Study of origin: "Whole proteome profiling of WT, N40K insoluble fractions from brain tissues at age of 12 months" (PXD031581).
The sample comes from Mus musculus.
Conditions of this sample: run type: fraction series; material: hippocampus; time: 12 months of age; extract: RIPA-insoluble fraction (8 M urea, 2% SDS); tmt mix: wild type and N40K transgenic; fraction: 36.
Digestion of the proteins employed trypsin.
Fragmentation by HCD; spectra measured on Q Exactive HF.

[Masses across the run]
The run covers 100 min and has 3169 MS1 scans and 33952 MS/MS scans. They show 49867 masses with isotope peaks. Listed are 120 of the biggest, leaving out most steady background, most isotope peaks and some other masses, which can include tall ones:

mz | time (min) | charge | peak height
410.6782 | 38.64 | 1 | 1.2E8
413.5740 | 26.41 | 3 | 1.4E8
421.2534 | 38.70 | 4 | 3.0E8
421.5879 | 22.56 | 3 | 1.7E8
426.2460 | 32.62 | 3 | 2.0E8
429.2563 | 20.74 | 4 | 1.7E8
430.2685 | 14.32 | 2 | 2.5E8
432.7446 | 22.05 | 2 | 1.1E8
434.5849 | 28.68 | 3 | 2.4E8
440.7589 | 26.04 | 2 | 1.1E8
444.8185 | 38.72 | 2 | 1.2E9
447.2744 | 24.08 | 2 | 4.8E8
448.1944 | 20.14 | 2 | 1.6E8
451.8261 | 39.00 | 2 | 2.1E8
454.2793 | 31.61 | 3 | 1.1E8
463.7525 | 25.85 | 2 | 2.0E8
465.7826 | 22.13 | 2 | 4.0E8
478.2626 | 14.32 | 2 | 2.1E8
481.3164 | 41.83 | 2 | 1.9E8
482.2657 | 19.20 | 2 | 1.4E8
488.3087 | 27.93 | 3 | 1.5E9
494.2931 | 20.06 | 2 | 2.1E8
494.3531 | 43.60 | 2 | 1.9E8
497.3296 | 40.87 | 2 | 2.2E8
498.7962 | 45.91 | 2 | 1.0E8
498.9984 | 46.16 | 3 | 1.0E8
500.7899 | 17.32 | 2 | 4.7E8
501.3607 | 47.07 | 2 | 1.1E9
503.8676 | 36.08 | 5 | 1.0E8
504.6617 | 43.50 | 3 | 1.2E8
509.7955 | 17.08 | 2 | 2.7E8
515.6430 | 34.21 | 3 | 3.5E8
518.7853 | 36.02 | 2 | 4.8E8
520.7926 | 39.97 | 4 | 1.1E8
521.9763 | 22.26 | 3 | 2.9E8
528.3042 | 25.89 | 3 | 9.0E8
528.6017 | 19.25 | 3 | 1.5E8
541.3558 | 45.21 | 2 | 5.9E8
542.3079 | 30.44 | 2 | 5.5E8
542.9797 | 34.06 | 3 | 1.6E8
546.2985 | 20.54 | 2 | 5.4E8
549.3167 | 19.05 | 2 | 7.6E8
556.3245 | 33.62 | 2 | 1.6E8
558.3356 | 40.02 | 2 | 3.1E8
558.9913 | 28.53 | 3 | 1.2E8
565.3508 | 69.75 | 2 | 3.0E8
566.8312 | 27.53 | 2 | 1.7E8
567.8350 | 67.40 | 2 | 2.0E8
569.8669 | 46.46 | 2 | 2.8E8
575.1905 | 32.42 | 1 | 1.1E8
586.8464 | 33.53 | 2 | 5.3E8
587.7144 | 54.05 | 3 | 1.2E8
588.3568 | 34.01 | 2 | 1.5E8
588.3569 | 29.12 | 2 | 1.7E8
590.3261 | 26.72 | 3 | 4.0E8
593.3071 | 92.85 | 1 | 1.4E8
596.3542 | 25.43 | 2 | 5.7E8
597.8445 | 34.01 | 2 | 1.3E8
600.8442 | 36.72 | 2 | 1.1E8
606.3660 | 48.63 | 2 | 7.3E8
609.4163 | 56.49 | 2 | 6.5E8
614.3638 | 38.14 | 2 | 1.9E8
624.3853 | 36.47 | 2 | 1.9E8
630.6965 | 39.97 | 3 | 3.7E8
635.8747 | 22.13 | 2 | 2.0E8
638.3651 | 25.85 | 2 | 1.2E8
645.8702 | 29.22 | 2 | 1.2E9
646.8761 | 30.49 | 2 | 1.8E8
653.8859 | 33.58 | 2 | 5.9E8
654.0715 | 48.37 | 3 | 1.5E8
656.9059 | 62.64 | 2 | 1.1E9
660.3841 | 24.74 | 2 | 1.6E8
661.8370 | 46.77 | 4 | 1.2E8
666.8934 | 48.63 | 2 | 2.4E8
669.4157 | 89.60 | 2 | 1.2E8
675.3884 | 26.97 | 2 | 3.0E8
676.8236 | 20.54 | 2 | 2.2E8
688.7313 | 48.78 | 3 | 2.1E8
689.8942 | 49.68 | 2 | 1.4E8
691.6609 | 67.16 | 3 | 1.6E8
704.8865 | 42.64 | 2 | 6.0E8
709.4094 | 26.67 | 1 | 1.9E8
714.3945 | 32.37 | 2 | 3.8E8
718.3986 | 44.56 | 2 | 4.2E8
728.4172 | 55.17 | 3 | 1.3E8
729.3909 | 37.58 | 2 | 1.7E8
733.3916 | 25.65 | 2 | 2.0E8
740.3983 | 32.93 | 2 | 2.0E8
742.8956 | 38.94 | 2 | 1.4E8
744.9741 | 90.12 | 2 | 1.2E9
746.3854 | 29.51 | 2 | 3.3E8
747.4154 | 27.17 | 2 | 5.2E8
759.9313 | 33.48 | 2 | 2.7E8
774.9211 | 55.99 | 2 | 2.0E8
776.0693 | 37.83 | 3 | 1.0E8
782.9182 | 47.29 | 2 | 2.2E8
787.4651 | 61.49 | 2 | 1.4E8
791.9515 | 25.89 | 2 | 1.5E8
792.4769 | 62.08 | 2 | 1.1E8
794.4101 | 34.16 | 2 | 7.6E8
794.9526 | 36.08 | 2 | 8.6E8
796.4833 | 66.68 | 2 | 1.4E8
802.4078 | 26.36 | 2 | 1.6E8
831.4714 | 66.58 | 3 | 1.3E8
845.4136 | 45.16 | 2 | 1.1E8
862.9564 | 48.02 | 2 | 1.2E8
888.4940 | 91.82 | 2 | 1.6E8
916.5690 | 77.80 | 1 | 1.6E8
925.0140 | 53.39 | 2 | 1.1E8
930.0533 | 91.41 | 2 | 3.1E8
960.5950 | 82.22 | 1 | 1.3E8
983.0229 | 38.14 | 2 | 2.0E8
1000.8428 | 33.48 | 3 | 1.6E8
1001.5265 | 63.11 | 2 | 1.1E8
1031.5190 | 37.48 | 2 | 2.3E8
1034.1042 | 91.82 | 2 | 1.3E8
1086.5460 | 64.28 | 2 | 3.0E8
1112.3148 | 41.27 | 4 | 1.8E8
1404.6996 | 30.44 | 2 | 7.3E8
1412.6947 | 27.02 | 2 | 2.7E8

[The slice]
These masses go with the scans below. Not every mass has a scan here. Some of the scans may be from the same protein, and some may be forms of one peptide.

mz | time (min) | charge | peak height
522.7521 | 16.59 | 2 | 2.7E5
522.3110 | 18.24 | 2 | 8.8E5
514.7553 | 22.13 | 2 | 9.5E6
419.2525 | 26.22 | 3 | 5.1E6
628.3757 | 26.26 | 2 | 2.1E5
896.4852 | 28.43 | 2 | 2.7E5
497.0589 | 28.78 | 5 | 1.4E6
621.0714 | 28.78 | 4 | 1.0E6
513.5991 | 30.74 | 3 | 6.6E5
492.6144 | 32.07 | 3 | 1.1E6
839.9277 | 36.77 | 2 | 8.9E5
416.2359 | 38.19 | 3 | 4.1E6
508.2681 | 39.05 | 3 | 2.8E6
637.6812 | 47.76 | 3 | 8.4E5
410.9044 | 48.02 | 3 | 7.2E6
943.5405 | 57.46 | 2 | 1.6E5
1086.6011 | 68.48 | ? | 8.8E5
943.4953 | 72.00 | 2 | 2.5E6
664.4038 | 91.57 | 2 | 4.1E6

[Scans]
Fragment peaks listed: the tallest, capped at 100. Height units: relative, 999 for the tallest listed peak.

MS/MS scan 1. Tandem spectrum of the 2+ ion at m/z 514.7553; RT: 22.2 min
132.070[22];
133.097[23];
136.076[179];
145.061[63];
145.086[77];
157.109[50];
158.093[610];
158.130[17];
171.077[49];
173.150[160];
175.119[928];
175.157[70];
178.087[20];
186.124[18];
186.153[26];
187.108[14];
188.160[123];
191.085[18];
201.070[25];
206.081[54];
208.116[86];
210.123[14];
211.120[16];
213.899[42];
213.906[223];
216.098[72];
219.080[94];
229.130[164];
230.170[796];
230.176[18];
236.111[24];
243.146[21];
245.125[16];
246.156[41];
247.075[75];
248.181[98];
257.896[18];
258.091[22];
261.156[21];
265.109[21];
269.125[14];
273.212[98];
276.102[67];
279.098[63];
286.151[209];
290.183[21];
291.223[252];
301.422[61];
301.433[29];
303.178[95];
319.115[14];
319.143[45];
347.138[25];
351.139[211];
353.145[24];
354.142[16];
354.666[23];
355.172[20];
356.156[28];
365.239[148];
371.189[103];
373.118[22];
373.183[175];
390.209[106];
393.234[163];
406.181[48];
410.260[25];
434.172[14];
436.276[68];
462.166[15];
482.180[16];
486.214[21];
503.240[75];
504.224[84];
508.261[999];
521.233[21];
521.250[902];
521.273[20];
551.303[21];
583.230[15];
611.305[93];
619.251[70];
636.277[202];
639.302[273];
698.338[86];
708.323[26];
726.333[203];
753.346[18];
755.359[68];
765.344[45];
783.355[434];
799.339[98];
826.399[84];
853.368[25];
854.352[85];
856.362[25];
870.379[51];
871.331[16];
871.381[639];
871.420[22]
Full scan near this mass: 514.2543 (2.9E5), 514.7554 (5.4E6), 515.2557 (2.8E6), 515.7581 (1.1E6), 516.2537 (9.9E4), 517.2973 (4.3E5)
Rank 1: [+229.1629]-YDMSGAR (confidence 99%)
From: Caspase-14 (Casp14, O89094), a common contaminant
Marked peaks: 175.119 -> y1+, 246.156 -> y2+, 303.178 -> y3+, 390.209 -> y4+, 521.250 -> y5+, 636.277 -> y6+, 393.234 -> b1+, 508.261 -> b2+, 639.302 -> b3+, 726.333 -> b4+, 783.355 -> b5+, 157.109 -> y1-H2O+, 158.093 -> y1-NH3+, 229.130 -> y2-NH3+, 286.151 -> y3-NH3+, 373.183 -> y4-NH3+, 503.240 -> y5-H2O+, 504.224 -> y5-NH3+, 619.251 -> y6-NH3+, 708.323 -> b4-H2O+, 765.344 -> b5-H2O+, 365.239 -> a1+, 611.305 -> a3+, 698.338 -> a4+, 755.359 -> a5+, 145.061 -> internal SG, 191.085 -> internal MS-CO, 201.070 -> internal MS-H2O, 216.098 -> internal SGA, 219.080 -> internal MS, 247.075 -> internal DM, 258.091 -> internal MSG-H2O, 276.102 -> internal MSG, 347.138 -> internal MSGA, 136.076 -> immonium Y, 230.170 -> intact tag

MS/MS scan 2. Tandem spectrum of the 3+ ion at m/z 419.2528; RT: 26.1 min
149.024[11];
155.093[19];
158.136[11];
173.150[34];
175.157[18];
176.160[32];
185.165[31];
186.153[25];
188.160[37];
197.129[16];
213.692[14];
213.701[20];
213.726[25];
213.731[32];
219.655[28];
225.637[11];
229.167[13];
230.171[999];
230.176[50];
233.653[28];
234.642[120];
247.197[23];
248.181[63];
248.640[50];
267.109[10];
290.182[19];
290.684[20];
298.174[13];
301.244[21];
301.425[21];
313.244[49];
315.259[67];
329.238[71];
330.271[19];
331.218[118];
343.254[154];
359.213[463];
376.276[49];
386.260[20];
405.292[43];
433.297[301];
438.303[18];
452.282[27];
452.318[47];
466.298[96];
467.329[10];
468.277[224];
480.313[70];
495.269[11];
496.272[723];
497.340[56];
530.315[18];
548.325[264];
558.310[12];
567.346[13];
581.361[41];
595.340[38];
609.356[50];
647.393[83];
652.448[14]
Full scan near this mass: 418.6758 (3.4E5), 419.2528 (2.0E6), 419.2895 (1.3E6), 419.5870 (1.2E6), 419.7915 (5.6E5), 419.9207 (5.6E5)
Rank 1: [+229.1629]-EHLVDGK[+229.1629] (confidence 99%)
From: Ras-specific guanine nucleotide-releasing factor 2 (Rasgrf2, P70392)
Marked peaks: 376.276 -> y1+, 433.297 -> y2+, 548.325 -> y3+, 647.393 -> y4+, 359.213 -> b1+, 496.272 -> b2+, 248.640 -> b2++, 609.356 -> b3+, 530.315 -> y3-H2O+, 331.218 -> a1+, 468.277 -> a2+, 581.361 -> a3+, 230.171 -> intact tag

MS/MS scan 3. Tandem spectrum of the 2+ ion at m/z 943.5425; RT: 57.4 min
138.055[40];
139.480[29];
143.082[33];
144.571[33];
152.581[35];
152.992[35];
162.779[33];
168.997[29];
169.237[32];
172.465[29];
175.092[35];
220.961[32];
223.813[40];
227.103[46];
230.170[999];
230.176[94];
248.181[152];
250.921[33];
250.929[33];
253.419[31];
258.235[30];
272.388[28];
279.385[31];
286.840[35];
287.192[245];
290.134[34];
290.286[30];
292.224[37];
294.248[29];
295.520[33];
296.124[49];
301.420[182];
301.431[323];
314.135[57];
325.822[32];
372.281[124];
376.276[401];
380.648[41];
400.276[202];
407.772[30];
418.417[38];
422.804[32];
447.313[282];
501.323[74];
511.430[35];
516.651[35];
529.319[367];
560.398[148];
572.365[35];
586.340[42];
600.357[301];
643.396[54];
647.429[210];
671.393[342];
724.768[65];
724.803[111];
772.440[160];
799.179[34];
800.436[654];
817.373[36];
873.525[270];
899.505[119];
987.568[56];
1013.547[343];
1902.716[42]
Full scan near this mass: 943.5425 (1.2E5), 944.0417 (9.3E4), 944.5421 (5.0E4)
Rank 1: [+229.1629]-GLEAAEVNPESLAK[+229.1629] (confidence 90%)
From: Zinc finger ZZ-type and EF-hand domain-containing protein 1 (Zzef1, Q5SSH7)
Marked peaks: 376.276 -> y1+, 447.313 -> y2+, 560.398 -> y3+, 647.429 -> y4+, 873.525 -> y6+, 987.568 -> y7+, 287.192 -> b1+, 400.276 -> b2+, 529.319 -> b3+, 600.357 -> b4+, 671.393 -> b5+, 800.436 -> b6+, 899.505 -> b7+, 1013.547 -> b8+, 372.281 -> a2+, 501.323 -> a3+, 643.396 -> a5+, 772.440 -> a6+, 143.082 -> internal AA, 227.103 -> internal PE, 296.124 -> internal PES-H2O, 314.135 -> internal PES, 230.170 -> intact tag

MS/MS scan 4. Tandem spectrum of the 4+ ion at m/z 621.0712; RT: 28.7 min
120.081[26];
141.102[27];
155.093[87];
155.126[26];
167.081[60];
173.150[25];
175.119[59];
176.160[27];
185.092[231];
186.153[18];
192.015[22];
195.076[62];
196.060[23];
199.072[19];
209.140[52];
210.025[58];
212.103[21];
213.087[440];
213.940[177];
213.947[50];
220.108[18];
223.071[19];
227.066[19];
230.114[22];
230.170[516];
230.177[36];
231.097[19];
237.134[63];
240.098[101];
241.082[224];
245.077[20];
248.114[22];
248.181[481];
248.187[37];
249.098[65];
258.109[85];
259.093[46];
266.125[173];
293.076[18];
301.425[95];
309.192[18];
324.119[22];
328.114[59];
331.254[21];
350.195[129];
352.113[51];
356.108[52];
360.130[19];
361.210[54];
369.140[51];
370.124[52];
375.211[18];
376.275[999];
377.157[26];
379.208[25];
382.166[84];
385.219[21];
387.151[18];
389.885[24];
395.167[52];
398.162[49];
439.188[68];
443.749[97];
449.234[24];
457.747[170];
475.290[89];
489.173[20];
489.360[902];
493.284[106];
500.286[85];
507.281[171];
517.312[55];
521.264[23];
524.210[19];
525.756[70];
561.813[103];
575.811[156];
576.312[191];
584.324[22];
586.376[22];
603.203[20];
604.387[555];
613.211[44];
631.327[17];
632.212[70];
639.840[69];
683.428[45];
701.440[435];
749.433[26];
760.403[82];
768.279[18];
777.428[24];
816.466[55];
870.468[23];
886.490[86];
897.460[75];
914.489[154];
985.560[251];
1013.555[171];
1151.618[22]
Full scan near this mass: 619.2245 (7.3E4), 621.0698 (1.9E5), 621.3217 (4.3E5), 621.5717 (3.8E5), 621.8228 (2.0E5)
Rank 1: [+229.1629]-MRPYHVHQEEEDPDIK[+229.1629] (confidence 99%)
From: Ras-specific guanine nucleotide-releasing factor 2 (Rasgrf2, P70392)
Marked peaks: 376.275 -> y1+, 489.360 -> y2+, 604.387 -> y3+, 701.440 -> y4+, 816.466 -> y5+, 361.210 -> b1+, 517.312 -> b2+, 777.428 -> b4+, 914.489 -> b5+, 457.747 -> b5++, 1013.555 -> b6+, 507.281 -> b6++, 575.811 -> b7++, 639.840 -> b8++, 586.376 -> y3-H2O+, 683.428 -> y4-H2O+, 500.286 -> b2-NH3+, 760.403 -> b4-NH3+, 897.460 -> b5-NH3+, 449.234 -> b5-NH3++, 631.327 -> b8-NH3++, 749.433 -> a4+, 886.490 -> a5+, 985.560 -> a6+, 185.092 -> internal DP-CO, 209.140 -> internal HV-CO, 213.087 -> internal DP, 227.066 -> internal ED-H2O, 230.114 -> internal QE-CO, 231.097 -> internal EE-CO, 237.134 -> internal HV, 240.098 -> internal QE-H2O, 241.082 -> internal EE-H2O, 245.077 -> internal ED, 258.109 -> internal QE, 259.093 -> internal EE, 266.125 -> internal HQ, 328.114 -> internal DPD, 369.140 -> internal QEE-H2O, 377.157 -> internal HQE-H2O, 387.151 -> internal QEE, 395.167 -> internal HQE, 524.210 -> internal HQEE, 230.170 -> intact tag, 576.312 -> b7++ M+1

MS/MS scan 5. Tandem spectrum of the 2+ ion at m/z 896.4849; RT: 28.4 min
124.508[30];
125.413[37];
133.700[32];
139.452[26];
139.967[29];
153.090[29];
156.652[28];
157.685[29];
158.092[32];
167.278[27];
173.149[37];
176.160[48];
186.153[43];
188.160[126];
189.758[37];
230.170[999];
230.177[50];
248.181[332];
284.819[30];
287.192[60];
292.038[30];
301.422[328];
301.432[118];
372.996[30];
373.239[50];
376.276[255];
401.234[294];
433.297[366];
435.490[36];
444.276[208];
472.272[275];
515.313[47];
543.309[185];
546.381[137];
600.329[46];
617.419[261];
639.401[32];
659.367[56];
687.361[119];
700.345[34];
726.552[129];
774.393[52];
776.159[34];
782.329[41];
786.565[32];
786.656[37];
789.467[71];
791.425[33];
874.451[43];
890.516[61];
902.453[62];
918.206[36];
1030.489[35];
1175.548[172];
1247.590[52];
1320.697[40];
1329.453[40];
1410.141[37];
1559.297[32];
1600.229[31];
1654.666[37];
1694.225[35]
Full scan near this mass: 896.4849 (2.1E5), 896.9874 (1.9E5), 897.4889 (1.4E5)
Rank 1: [+229.1629]-GNAAGSSQTGDALGK[+229.1629] (confidence 99%)
From: Transcription factor 12 (Tcf12, Q61286)
Marked peaks: 376.276 -> y1+, 433.297 -> y2+, 546.381 -> y3+, 617.419 -> y4+, 789.467 -> y6+, 890.516 -> y7+, 1320.697 -> y12+, 287.192 -> b1+, 401.234 -> b2+, 472.272 -> b3+, 543.309 -> b4+, 600.329 -> b5+, 687.361 -> b6+, 774.393 -> b7+, 902.453 -> b8+, 1175.548 -> b11+, 373.239 -> a2+, 444.276 -> a3+, 515.313 -> a4+, 659.367 -> a6+, 230.170 -> intact tag

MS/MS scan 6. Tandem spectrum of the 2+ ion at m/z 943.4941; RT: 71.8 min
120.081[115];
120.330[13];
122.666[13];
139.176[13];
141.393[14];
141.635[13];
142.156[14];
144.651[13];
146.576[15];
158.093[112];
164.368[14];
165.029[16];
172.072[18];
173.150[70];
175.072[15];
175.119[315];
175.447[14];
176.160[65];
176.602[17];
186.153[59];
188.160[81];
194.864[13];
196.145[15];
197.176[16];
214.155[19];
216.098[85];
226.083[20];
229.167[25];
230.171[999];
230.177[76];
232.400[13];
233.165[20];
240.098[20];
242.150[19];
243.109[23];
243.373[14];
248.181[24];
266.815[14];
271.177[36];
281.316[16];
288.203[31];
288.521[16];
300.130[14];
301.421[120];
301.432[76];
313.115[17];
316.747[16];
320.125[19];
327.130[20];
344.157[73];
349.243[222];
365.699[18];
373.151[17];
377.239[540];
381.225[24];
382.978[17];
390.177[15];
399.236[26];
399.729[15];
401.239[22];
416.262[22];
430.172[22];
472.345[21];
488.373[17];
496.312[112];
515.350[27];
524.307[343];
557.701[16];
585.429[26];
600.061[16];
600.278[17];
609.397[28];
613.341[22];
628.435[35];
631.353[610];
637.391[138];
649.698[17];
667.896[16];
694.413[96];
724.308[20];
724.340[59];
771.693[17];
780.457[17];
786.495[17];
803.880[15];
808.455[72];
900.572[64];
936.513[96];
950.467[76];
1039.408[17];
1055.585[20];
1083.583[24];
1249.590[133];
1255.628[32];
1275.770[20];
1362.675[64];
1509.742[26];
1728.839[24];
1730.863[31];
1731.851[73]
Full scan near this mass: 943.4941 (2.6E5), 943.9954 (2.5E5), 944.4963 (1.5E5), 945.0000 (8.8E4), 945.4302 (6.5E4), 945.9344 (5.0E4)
Rank 1: [+229.1629]-FFLGNQFGDSQQLR (confidence 99%)
From: Microtubule-actin cross-linking factor 1, isoforms 1/2/3/4 (Macf1, Q9QXZ0) (or a close relative)
Marked peaks: 175.119 -> y1+, 288.203 -> y2+, 416.262 -> y3+, 631.353 -> y5+, 950.467 -> y8+, 1249.590 -> y11+, 1362.675 -> y12+, 1509.742 -> y13+, 377.239 -> b1+, 524.307 -> b2+, 637.391 -> b3+, 694.413 -> b4+, 808.455 -> b5+, 936.513 -> b6+, 1083.583 -> b7+, 1255.628 -> b9+, 158.093 -> y1-NH3+, 271.177 -> y2-NH3+, 399.236 -> y3-NH3+, 613.341 -> y5-H2O+, 349.243 -> a1+, 496.312 -> a2+, 609.397 -> a3+, 780.457 -> a5+, 1055.585 -> a7+, 172.072 -> internal GN, 214.155 -> internal QL-CO, 216.098 -> internal SQ, 242.150 -> internal QL, 243.109 -> internal NQ, 300.130 -> internal GNQ, 320.125 -> internal FGD, 344.157 -> internal SQQ, 390.177 -> internal NQF, 120.081 -> immonium F, 230.171 -> intact tag

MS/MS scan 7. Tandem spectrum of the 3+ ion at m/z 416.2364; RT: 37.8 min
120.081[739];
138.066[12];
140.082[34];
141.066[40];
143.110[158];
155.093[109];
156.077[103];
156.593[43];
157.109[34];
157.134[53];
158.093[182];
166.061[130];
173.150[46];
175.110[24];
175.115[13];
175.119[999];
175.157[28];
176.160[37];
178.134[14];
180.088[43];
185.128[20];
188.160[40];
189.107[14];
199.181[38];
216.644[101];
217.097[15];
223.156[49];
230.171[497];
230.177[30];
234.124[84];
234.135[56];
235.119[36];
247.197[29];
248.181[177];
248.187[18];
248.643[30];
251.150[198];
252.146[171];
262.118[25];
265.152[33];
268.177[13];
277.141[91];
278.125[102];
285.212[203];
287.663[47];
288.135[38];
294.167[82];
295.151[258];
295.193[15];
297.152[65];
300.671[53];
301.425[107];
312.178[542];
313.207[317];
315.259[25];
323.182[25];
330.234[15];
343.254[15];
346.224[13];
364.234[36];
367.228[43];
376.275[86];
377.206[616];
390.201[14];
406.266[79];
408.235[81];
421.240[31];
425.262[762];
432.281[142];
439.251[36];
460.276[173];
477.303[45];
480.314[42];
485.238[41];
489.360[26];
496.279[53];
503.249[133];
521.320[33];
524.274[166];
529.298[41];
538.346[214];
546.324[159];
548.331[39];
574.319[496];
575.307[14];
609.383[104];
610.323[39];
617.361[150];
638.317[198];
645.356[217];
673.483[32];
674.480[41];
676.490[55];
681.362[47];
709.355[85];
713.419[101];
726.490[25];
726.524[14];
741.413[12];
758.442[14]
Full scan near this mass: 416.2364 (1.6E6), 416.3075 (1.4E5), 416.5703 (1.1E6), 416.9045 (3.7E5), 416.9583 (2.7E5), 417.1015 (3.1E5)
Rank 1: [+229.1629]-M[+15.9949]FNALIHR (confidence 99%)
From: Microtubule-actin cross-linking factor 1, isoforms 1/2/3/4 (Macf1, Q9QXZ0)
Marked peaks: 175.119 -> y1+, 312.178 -> y2+, 156.593 -> y2++, 425.262 -> y3+, 538.346 -> y4+, 609.383 -> y5+, 377.206 -> b1+, 524.274 -> b2+, 638.317 -> b3+, 709.355 -> b4+, 157.109 -> y1-H2O+, 158.093 -> y1-NH3+, 294.167 -> y2-H2O+, 295.151 -> y2-NH3+, 408.235 -> y3-NH3+, 521.320 -> y4-NH3+, 460.276 -> b2-CH4SO+, 574.319 -> b3-CH4SO+, 645.356 -> b4-CH4SO+, 758.442 -> b5-CH4SO+, 496.279 -> a2+, 610.323 -> a3+, 681.362 -> a4+, 157.134 -> internal AL-CO, 185.128 -> internal AL, 223.156 -> internal IH-CO, 234.124 -> internal FN-CO, 251.150 -> internal IH, 262.118 -> internal FN, 364.234 -> internal LIH, 120.081 -> immonium F, 230.171 -> intact tag

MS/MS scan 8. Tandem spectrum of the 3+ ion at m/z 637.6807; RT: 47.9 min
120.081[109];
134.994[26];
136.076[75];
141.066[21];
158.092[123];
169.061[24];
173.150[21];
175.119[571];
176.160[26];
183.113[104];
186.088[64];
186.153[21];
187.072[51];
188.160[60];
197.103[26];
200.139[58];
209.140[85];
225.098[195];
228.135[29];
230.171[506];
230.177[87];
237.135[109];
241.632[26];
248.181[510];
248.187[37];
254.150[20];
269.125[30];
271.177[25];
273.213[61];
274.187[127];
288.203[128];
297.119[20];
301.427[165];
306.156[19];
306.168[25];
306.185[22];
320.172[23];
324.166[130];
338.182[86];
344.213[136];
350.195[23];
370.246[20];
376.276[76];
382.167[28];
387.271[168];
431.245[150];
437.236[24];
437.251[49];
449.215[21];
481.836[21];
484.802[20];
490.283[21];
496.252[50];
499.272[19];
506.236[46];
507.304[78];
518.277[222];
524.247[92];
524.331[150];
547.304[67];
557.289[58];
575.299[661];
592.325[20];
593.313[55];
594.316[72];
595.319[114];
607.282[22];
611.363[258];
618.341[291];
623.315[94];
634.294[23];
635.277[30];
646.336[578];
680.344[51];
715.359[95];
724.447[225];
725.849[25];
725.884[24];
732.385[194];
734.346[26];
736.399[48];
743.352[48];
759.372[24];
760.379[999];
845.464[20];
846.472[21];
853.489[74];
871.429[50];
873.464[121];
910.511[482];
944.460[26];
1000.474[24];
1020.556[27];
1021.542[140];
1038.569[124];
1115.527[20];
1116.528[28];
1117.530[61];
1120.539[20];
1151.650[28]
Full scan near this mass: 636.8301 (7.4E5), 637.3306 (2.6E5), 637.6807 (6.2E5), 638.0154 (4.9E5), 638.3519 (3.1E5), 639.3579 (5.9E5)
Rank 1: [+229.1629]-NSSGANLQGELSHVIR (confidence 99%)
From: Zinc finger ZZ-type and EF-hand domain-containing protein 1 (Zzef1, Q5SSH7)
Marked peaks: 175.119 -> y1+, 288.203 -> y2+, 387.271 -> y3+, 524.331 -> y4+, 611.363 -> y5+, 306.185 -> y5++, 724.447 -> y6+, 853.489 -> y7+, 910.511 -> y8+, 1038.569 -> y9+, 1151.650 -> y10+, 344.213 -> b1+, 431.245 -> b2+, 518.277 -> b3+, 575.299 -> b4+, 646.336 -> b5+, 760.379 -> b6+, 873.464 -> b7+, 158.092 -> y1-NH3+, 271.177 -> y2-NH3+, 370.246 -> y3-NH3+, 507.304 -> y4-NH3+, 1020.556 -> y9-H2O+, 1021.542 -> y9-NH3+, 732.385 -> y14-NH3++, 557.289 -> b4-H2O+, 743.352 -> b6-NH3+, 490.283 -> a3+, 547.304 -> a4+, 618.341 -> a5+, 845.464 -> a7+, 169.061 -> internal GE-H2O, 186.088 -> internal AN, 187.072 -> internal GE, 197.103 -> internal SH-CO, 200.139 -> internal NL-CO, 209.140 -> internal HV-CO, 225.098 -> internal SH, 228.135 -> internal NL, 237.135 -> internal HV, 306.156 -> internal SHV-H2O, 320.172 -> internal LSH-H2O, 324.166 -> internal SHV, 338.182 -> internal LSH, 437.251 -> internal LSHV, 230.171 -> intact tag, 846.472 -> a7+ M+1

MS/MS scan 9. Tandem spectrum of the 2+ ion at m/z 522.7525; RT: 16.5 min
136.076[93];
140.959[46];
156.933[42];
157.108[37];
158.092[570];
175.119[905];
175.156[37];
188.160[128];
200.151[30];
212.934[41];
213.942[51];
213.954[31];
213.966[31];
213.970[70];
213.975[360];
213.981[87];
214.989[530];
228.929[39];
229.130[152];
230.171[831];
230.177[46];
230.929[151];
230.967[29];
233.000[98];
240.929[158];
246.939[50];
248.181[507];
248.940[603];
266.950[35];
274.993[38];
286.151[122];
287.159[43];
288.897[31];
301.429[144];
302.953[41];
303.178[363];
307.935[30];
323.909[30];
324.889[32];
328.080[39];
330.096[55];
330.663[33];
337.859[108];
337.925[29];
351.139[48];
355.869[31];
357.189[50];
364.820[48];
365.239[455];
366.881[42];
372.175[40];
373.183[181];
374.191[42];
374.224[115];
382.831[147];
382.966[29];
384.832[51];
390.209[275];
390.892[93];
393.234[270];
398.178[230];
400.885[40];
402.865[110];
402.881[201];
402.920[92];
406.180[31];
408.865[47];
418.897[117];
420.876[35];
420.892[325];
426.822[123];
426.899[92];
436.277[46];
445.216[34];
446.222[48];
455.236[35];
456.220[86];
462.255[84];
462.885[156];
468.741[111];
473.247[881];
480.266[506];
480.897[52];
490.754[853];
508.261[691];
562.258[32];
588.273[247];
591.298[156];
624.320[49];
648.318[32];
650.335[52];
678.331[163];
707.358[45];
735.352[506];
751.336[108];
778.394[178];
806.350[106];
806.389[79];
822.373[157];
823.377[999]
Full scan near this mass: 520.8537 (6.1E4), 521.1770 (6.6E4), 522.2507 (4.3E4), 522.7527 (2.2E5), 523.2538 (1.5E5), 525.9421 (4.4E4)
Compared with scan 1, this peptide measures about 15.99 Da heavier. Recurring here: scan 1's b1+, b2+, y1+, y3+ and y4+.
Rank 1: [+229.1629]-YDM[+15.9949]SGAR (confidence 99%)
From: Caspase-14 (Casp14, O89094), a common contaminant
Marked peaks: 175.119 -> y1+, 303.178 -> y3+, 390.209 -> y4+, 393.234 -> b1+, 508.261 -> b2+, 157.108 -> y1-H2O+, 158.092 -> y1-NH3+, 229.130 -> y2-NH3+, 286.151 -> y3-NH3+, 373.183 -> y4-NH3+, 473.247 -> y5-CH4SO+, 588.273 -> y6-CH4SO+, 591.298 -> b3-CH4SO+, 678.331 -> b4-CH4SO+, 735.352 -> b5-CH4SO+, 806.389 -> b6-CH4SO+, 365.239 -> a1+, 480.266 -> a2+, 490.754 -> precursor-CH4SO++, 136.076 -> immonium Y, 230.171 -> intact tag

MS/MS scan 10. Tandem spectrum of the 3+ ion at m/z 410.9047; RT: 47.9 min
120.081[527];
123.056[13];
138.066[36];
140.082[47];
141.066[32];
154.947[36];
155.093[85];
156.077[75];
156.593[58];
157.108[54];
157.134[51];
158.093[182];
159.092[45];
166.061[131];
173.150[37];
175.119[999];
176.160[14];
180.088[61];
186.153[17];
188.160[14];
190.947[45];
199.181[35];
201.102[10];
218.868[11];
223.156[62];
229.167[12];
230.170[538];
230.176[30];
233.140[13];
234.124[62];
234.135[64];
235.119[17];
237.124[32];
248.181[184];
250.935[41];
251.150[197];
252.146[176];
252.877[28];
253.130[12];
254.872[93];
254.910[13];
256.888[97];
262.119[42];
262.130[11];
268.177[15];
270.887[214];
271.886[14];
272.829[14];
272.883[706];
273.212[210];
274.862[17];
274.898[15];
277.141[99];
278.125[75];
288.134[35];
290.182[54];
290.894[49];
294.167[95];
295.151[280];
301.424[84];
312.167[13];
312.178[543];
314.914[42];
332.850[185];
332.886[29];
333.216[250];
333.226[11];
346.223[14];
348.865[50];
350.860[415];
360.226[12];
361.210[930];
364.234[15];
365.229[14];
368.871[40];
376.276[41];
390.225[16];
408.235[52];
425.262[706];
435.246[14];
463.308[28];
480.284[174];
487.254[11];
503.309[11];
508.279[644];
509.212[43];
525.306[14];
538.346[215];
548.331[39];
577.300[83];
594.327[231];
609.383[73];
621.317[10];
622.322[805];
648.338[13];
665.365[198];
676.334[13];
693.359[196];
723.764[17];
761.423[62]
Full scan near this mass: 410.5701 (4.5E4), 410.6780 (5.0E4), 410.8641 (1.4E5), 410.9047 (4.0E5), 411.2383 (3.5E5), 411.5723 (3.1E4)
Against scan 7, this peptide measures about 16.00 Da lighter. Recurring here: scan 7's y1+, y2+, y2++, y3+, y4+ and y5+. Moved by the same mass: scan 7's b1+ to 361.210, b2+ to 508.279, b3+ to 622.322, b4+ to 693.359.
Rank 1: [+229.1629]-MFNALIHR (confidence 99%)
From: Microtubule-actin cross-linking factor 1, isoforms 1/2/3/4 (Macf1, Q9QXZ0)
Marked peaks: 175.119 -> y1+, 312.178 -> y2+, 156.593 -> y2++, 425.262 -> y3+, 538.346 -> y4+, 609.383 -> y5+, 361.210 -> b1+, 508.279 -> b2+, 622.322 -> b3+, 693.359 -> b4+, 157.108 -> y1-H2O+, 158.093 -> y1-NH3+, 294.167 -> y2-H2O+, 295.151 -> y2-NH3+, 408.235 -> y3-NH3+, 676.334 -> b4-NH3+, 333.216 -> a1+, 480.284 -> a2+, 594.327 -> a3+, 665.365 -> a4+, 223.156 -> internal IH-CO, 234.124 -> internal FN-CO, 251.150 -> internal IH, 262.119 -> internal FN, 364.234 -> internal LIH, 120.081 -> immonium F, 230.170 -> intact tag

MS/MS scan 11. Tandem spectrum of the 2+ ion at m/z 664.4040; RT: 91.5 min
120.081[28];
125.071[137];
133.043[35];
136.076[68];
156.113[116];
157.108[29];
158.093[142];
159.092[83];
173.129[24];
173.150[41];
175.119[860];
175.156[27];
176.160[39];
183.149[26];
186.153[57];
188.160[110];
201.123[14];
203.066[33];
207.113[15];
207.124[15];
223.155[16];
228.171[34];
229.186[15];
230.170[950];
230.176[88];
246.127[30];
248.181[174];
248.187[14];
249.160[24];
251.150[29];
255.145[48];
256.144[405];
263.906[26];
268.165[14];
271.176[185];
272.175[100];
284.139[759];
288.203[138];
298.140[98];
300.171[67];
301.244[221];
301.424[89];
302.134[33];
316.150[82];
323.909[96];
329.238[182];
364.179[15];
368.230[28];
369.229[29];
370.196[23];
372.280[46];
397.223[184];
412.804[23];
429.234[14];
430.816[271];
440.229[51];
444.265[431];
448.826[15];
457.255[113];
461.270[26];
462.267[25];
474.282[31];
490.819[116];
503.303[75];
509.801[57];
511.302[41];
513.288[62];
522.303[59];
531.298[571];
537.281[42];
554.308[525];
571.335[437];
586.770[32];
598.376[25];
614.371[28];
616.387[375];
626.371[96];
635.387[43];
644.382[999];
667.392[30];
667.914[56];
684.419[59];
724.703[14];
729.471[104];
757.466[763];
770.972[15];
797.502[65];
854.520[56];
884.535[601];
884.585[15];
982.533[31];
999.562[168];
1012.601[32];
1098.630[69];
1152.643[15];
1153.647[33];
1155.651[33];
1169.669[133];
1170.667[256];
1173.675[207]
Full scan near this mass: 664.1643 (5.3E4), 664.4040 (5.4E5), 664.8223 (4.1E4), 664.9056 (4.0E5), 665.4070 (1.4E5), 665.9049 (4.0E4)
Rank 1: [+229.1629]-VDSLIPWIR (confidence 99%)
From: Microtubule-actin cross-linking factor 1, isoforms 1/2/3/4 (Macf1, Q9QXZ0)
Marked peaks: 175.119 -> y1+, 288.203 -> y2+, 474.282 -> y3+, 571.335 -> y4+, 684.419 -> y5+, 797.502 -> y6+, 884.535 -> y7+, 999.562 -> y8+, 329.238 -> b1+, 444.265 -> b2+, 531.298 -> b3+, 644.382 -> b4+, 757.466 -> b5+, 854.520 -> b6+, 157.108 -> y1-H2O+, 158.093 -> y1-NH3+, 271.176 -> y2-NH3+, 457.255 -> y3-NH3+, 554.308 -> y4-NH3+, 667.392 -> y5-NH3+, 982.533 -> y8-NH3+, 513.288 -> b3-H2O+, 626.371 -> b4-H2O+, 301.244 -> a1+, 503.303 -> a3+, 616.387 -> a4+, 729.471 -> a5+, 173.129 -> internal SL-CO, 201.123 -> internal SL, 203.066 -> internal DS, 256.144 -> internal PW-CO, 272.175 -> internal WI-CO, 284.139 -> internal PW, 298.140 -> internal DSL-H2O, 300.171 -> internal WI, 316.150 -> internal DSL, 397.223 -> internal IPW, 429.234 -> internal DSLI, 159.092 -> immonium W, 230.170 -> intact tag

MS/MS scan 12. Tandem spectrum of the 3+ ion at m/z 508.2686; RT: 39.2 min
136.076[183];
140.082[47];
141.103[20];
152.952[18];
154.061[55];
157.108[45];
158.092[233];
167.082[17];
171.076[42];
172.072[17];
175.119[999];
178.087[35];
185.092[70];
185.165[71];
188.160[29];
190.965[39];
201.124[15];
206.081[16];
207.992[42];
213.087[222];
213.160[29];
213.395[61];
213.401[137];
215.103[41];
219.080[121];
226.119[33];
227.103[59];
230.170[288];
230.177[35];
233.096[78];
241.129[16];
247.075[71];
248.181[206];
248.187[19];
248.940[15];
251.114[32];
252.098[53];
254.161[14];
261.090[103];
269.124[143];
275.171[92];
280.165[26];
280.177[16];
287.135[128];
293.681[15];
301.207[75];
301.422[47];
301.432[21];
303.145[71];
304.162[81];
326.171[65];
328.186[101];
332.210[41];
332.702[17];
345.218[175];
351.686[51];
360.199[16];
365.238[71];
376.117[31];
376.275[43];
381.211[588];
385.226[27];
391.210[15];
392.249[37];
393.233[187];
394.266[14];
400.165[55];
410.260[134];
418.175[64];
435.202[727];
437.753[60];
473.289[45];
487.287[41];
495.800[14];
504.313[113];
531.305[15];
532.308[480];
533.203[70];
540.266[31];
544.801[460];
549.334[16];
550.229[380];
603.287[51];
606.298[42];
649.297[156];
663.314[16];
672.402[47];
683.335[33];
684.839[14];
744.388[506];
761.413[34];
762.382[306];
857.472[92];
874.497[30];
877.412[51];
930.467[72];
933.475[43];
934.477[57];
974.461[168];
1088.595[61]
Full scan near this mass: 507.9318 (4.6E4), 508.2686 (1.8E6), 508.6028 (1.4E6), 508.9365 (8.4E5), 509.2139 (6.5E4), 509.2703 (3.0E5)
Rank 1: [+229.1629]-YRPDLVDMER (confidence 99%)
From: Microtubule-actin cross-linking factor 1, isoforms 1/2/3/4 (Macf1, Q9QXZ0)
Marked peaks: 175.119 -> y1+, 304.162 -> y2+, 435.202 -> y3+, 550.229 -> y4+, 649.297 -> y5+, 762.382 -> y6+, 877.412 -> y7+, 974.461 -> y8+, 393.233 -> b1+, 549.334 -> b2+, 275.171 -> b2++, 761.413 -> b4+, 381.211 -> b4++, 874.497 -> b5+, 437.753 -> b5++, 487.287 -> b6++, 1088.595 -> b7+, 544.801 -> b7++, 157.108 -> y1-H2O+, 158.092 -> y1-NH3+, 287.135 -> y2-NH3+, 418.175 -> y3-NH3+, 533.203 -> y4-NH3+, 532.308 -> b2-NH3+, 744.388 -> b4-NH3+, 857.472 -> b5-NH3+, 365.238 -> a1+, 185.092 -> internal PD-CO, 185.165 -> internal LV-CO, 213.087 -> internal PD, 213.160 -> internal LV, 215.103 -> internal VD, 219.080 -> internal DM-CO, 233.096 -> internal ME-CO, 247.075 -> internal DM, 254.161 -> internal RP, 261.090 -> internal ME, 326.171 -> internal PDL, 328.186 -> internal DLV, 376.117 -> internal DME, 540.266 -> internal PDLVD, 136.076 -> immonium Y, 230.170 -> intact tag

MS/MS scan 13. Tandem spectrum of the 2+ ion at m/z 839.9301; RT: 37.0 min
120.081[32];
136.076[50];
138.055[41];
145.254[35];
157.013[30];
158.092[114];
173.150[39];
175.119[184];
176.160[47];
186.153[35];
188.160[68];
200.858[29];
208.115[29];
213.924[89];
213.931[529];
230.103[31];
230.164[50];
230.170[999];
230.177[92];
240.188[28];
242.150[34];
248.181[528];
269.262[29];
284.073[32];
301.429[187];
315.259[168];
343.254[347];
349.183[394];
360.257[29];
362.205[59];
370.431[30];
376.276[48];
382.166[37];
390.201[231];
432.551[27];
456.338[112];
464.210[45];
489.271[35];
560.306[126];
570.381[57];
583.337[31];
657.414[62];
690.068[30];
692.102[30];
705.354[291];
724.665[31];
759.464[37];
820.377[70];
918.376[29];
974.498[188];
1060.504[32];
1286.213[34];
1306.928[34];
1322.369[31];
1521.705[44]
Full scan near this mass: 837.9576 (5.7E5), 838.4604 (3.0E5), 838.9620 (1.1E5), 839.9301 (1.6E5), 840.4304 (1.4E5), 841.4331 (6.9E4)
Rank 1: [+229.1629]-LINSSDDLQDSSR (confidence 99%)
From: Myotubularin-related protein 12 (Mtmr12, Q80TA6)
Marked peaks: 175.119 -> y1+, 349.183 -> y3+, 464.210 -> y4+, 705.354 -> y6+, 820.377 -> y7+, 343.254 -> b1+, 456.338 -> b2+, 570.381 -> b3+, 657.414 -> b4+, 974.498 -> b7+, 158.092 -> y1-NH3+, 918.376 -> y8-NH3+, 315.259 -> a1+, 230.170 -> intact tag

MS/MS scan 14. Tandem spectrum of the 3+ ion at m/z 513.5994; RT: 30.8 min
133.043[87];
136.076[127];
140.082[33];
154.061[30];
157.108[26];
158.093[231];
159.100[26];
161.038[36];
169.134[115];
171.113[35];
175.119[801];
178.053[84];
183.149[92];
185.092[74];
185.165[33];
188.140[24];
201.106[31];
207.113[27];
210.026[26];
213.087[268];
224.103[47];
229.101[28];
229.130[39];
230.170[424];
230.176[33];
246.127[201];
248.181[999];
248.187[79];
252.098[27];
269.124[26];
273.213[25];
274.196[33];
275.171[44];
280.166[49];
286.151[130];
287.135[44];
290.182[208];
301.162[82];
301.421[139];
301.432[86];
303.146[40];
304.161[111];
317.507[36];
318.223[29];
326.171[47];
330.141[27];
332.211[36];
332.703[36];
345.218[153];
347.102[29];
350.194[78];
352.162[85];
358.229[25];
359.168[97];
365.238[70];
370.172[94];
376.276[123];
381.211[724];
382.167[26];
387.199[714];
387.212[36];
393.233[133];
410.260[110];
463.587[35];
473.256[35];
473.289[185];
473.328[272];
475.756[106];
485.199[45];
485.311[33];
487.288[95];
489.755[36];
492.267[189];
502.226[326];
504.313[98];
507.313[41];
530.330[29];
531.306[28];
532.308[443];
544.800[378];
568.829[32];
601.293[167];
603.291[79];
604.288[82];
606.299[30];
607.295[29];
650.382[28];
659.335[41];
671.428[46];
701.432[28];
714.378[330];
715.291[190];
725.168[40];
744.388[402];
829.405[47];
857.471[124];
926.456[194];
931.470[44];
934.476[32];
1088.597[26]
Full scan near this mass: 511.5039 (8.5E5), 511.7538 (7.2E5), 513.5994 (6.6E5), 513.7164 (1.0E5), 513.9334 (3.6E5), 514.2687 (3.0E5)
Compared with scan 12, the neutral mass is about 15.99 Da heavier. Shared peaks include that scan's b1+, b2++, b4++, b6++, b7+, b7++, y1+ and y2+.
Rank 1: [+229.1629]-YRPDLVDM[+15.9949]ER (confidence 99%)
From: Microtubule-actin cross-linking factor 1, isoforms 1/2/3/4 (Macf1, Q9QXZ0)
Marked peaks: 175.119 -> y1+, 304.161 -> y2+, 393.233 -> b1+, 275.171 -> b2++, 381.211 -> b4++, 487.288 -> b6++, 1088.597 -> b7+, 544.800 -> b7++, 157.108 -> y1-H2O+, 158.093 -> y1-NH3+, 286.151 -> y2-H2O+, 287.135 -> y2-NH3+, 387.199 -> y3-CH4SO+, 502.226 -> y4-CH4SO+, 601.293 -> y5-CH4SO+, 714.378 -> y6-CH4SO+, 829.405 -> y7-CH4SO+, 926.456 -> y8-CH4SO+, 532.308 -> b2-NH3+, 744.388 -> b4-NH3+, 857.471 -> b5-NH3+, 365.238 -> a1+, 492.267 -> precursor-CH4SO+++, 326.171 -> internal PDL, 136.076 -> immonium Y, 230.170 -> intact tag

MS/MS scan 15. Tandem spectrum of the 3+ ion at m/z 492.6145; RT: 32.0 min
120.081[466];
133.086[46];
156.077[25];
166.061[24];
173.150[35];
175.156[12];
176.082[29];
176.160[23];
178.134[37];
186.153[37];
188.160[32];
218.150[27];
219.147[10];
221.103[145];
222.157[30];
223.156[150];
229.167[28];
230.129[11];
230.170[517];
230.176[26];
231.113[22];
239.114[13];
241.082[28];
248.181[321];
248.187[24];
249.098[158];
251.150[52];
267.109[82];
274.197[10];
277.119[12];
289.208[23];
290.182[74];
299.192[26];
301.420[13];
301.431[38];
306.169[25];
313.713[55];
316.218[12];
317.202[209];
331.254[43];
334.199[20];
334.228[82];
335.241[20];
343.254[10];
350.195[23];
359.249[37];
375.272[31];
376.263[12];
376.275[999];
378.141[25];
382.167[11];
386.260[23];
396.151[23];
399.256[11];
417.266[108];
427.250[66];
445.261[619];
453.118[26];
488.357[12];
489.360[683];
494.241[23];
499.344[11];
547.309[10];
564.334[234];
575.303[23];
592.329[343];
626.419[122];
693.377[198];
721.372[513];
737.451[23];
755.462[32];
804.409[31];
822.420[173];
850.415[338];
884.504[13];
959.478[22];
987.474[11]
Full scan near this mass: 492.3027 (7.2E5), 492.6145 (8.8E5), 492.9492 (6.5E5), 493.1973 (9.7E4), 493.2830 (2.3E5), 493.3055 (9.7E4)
Rank 1: [+229.1629]-SQFEEHIK[+229.1629] (confidence 99%)
From: E3 ubiquitin-protein ligase TTC3 (Ttc3, O88196)
Marked peaks: 376.275 -> y1+, 489.360 -> y2+, 626.419 -> y3+, 313.713 -> y3++, 755.462 -> y4+, 884.504 -> y5+, 317.202 -> b1+, 445.261 -> b2+, 592.329 -> b3+, 721.372 -> b4+, 850.415 -> b5+, 987.474 -> b6+, 494.241 -> b6++, 359.249 -> y1-NH3+, 737.451 -> y4-H2O+, 427.250 -> b2-H2O+, 575.303 -> b3-NH3+, 289.208 -> a1+, 417.266 -> a2+, 564.334 -> a3+, 693.377 -> a4+, 822.420 -> a5+, 959.478 -> a6+, 223.156 -> internal HI-CO, 239.114 -> internal EH-CO, 249.098 -> internal EH-H2O, 251.150 -> internal HI, 267.109 -> internal EH, 277.119 -> internal FE, 378.141 -> internal EEH-H2O, 396.151 -> internal EEH, 120.081 -> immonium F, 230.170 -> intact tag

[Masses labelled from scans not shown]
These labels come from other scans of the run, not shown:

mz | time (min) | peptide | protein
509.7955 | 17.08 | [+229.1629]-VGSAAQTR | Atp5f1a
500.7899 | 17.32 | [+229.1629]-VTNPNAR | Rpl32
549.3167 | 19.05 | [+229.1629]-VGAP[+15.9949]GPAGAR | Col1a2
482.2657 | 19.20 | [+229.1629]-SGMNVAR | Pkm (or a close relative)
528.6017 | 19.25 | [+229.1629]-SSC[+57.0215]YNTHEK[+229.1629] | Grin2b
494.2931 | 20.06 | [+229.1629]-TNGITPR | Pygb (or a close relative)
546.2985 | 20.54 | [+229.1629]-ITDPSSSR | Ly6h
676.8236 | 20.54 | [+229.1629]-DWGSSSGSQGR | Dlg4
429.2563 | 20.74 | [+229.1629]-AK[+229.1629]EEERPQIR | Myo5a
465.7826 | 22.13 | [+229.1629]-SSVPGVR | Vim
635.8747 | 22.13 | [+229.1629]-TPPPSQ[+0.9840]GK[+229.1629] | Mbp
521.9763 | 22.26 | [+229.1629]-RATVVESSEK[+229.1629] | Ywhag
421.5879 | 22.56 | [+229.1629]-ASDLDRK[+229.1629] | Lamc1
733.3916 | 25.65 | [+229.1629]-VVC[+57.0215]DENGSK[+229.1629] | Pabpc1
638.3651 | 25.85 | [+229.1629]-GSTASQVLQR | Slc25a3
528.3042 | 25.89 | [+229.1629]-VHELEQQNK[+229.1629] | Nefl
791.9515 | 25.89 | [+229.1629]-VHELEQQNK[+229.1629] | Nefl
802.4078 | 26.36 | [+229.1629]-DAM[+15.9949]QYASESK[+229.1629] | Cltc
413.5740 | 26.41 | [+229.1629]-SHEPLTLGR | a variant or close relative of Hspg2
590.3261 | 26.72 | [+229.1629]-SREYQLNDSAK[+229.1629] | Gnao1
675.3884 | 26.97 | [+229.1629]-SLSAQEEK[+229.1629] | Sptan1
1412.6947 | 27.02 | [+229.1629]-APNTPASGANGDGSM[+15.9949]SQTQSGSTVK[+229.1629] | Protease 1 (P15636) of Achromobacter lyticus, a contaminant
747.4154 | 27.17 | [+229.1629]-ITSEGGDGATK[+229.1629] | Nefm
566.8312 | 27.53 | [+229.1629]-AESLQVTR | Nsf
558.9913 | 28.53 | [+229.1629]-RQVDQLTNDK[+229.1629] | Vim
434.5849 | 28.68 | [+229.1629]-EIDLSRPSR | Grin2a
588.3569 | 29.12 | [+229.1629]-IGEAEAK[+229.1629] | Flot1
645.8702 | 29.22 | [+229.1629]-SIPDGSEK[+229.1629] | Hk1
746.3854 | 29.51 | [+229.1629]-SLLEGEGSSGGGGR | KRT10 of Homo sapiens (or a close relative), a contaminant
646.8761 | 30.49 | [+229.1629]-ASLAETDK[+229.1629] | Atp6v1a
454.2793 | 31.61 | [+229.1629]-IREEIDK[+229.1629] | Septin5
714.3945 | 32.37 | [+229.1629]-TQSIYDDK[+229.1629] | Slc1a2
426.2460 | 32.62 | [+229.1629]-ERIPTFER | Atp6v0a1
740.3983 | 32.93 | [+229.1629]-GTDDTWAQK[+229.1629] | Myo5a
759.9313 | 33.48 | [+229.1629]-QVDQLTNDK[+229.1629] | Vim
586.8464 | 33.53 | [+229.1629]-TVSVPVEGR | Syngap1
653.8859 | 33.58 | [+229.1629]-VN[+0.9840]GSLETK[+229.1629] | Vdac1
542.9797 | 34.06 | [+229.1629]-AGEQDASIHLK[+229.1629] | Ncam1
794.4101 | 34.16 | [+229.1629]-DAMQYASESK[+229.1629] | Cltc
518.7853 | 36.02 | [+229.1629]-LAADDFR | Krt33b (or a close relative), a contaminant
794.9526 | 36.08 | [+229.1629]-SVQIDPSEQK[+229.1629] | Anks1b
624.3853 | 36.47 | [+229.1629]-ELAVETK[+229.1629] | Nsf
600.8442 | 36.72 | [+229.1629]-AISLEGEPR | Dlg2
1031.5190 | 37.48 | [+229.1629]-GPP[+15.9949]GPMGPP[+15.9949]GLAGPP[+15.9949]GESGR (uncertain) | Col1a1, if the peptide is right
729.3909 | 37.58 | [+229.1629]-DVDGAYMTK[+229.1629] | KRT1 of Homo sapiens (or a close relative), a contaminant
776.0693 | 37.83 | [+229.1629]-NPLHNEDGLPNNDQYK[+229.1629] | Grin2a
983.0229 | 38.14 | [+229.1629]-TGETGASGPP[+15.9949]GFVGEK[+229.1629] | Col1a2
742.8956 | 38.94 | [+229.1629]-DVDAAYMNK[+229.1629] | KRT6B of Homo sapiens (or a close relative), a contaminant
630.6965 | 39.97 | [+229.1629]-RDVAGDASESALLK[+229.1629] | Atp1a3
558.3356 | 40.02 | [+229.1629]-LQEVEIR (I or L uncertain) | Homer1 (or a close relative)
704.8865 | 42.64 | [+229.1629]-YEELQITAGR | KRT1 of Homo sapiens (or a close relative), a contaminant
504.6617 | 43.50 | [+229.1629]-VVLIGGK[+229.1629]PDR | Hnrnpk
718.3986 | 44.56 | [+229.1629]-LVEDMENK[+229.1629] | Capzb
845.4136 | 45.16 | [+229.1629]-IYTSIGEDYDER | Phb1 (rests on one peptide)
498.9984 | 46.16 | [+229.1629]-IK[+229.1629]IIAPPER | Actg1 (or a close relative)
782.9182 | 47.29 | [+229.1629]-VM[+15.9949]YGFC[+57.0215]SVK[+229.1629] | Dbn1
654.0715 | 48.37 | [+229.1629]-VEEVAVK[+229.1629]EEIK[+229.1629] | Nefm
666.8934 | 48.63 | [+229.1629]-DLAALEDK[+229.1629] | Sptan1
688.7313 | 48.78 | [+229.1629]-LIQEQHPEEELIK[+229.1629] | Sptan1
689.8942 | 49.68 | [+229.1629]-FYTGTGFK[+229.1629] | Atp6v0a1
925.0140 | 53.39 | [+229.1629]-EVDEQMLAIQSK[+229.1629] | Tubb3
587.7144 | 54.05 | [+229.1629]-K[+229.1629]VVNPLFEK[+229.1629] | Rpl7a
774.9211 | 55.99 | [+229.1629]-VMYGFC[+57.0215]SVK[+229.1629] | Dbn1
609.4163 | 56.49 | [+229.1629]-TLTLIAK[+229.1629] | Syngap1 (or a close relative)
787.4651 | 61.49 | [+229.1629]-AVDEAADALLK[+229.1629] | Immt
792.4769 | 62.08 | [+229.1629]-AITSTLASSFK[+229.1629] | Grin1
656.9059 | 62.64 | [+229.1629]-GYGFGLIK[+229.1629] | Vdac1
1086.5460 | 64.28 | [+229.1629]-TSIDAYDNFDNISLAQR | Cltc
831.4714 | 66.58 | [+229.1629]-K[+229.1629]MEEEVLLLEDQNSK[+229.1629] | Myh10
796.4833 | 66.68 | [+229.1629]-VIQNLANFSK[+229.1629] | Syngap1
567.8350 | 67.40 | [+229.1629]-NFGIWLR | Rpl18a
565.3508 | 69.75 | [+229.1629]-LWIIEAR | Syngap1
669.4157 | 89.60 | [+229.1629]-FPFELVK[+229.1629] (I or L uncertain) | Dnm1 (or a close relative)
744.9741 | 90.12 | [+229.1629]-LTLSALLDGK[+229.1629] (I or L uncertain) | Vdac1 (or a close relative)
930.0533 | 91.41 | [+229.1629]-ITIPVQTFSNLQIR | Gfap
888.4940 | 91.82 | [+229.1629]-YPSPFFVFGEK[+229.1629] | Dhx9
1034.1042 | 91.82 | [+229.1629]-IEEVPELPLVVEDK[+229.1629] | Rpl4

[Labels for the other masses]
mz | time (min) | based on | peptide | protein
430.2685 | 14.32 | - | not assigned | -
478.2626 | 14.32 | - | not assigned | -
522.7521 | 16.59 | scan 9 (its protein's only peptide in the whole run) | [+229.1629]-YDM[+15.9949]SGAR | Casp14, a contaminant (rests on one peptide)
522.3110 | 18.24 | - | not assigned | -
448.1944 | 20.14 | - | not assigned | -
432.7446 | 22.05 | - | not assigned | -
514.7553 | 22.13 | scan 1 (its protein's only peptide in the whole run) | [+229.1629]-YDMSGAR | Casp14, a contaminant (rests on one peptide)
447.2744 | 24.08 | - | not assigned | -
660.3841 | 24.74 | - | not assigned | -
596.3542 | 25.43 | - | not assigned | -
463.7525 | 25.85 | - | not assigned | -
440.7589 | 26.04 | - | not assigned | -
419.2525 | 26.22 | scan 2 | [+229.1629]-EHLVDGK[+229.1629] | Rasgrf2
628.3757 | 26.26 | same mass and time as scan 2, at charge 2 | [+229.1629]-EHLVDGK[+229.1629] | Rasgrf2
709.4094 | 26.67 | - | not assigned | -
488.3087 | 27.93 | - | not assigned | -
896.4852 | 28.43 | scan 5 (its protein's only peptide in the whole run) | [+229.1629]-GNAAGSSQTGDALGK[+229.1629] | Tcf12 (rests on one peptide)
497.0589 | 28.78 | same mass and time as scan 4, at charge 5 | [+229.1629]-MRPYHVHQEEEDPDIK[+229.1629] | Rasgrf2
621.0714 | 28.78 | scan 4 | [+229.1629]-MRPYHVHQEEEDPDIK[+229.1629] | Rasgrf2
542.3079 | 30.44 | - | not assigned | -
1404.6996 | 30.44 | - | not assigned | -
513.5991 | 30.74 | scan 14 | [+229.1629]-YRPDLVDM[+15.9949]ER | Macf1
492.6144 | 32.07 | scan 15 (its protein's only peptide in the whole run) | [+229.1629]-SQFEEHIK[+229.1629] | Ttc3 (rests on one peptide)
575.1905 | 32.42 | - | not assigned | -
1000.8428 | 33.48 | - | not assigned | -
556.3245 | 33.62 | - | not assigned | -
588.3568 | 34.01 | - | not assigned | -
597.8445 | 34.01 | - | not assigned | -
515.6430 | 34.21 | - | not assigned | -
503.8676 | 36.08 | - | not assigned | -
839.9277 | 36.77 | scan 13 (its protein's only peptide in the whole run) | [+229.1629]-LINSSDDLQDSSR | Mtmr12 (rests on one peptide)
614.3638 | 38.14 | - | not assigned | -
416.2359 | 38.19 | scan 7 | [+229.1629]-M[+15.9949]FNALIHR | Macf1
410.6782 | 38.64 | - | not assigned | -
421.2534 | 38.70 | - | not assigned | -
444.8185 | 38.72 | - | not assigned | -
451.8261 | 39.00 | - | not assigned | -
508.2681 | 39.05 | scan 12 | [+229.1629]-YRPDLVDMER | Macf1
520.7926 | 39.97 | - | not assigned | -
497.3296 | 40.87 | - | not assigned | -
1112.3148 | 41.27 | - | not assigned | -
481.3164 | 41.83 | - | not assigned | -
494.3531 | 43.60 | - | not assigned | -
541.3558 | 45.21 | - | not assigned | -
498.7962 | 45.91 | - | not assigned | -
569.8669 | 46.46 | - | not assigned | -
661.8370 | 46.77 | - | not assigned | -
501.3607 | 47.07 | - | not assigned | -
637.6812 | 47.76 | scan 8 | [+229.1629]-NSSGANLQGELSHVIR | Zzef1
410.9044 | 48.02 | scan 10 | [+229.1629]-MFNALIHR | Macf1
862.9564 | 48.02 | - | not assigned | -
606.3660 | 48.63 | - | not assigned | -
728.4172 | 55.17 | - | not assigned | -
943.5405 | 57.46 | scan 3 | [+229.1629]-GLEAAEVNPESLAK[+229.1629] | Zzef1
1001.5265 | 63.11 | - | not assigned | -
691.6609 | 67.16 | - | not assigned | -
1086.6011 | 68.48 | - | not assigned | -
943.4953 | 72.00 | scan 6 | [+229.1629]-FFLGNQFGDSQQLR | Macf1 (or a close relative)
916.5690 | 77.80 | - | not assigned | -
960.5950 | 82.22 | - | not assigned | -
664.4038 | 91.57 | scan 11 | [+229.1629]-VDSLIPWIR | Macf1
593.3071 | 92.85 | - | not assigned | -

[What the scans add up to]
- Scans 2 and 4: 2 peptides of Ras-specific guanine nucleotide-releasing factor 2 (Rasgrf2, P70392). These scans cover residues 192-207 and 710-716 of its 1189 residues.
- Scans 3 and 8: 2 peptides of Zinc finger ZZ-type and EF-hand domain-containing protein 1 (Zzef1, Q5SSH7). These scans cover residues 142-157 and 1405-1418 of its 2924 residues.
- Scans 6, 7, 10, 11, 12 and 14: 4 peptides of Microtubule-actin cross-linking factor 1, isoforms 1/2/3/4 (Macf1, Q9QXZ0). These scans cover residues 228-245, 323-331 and 7111-7124 of its 7354 residues. 1 of the peptides could also come from a close relative.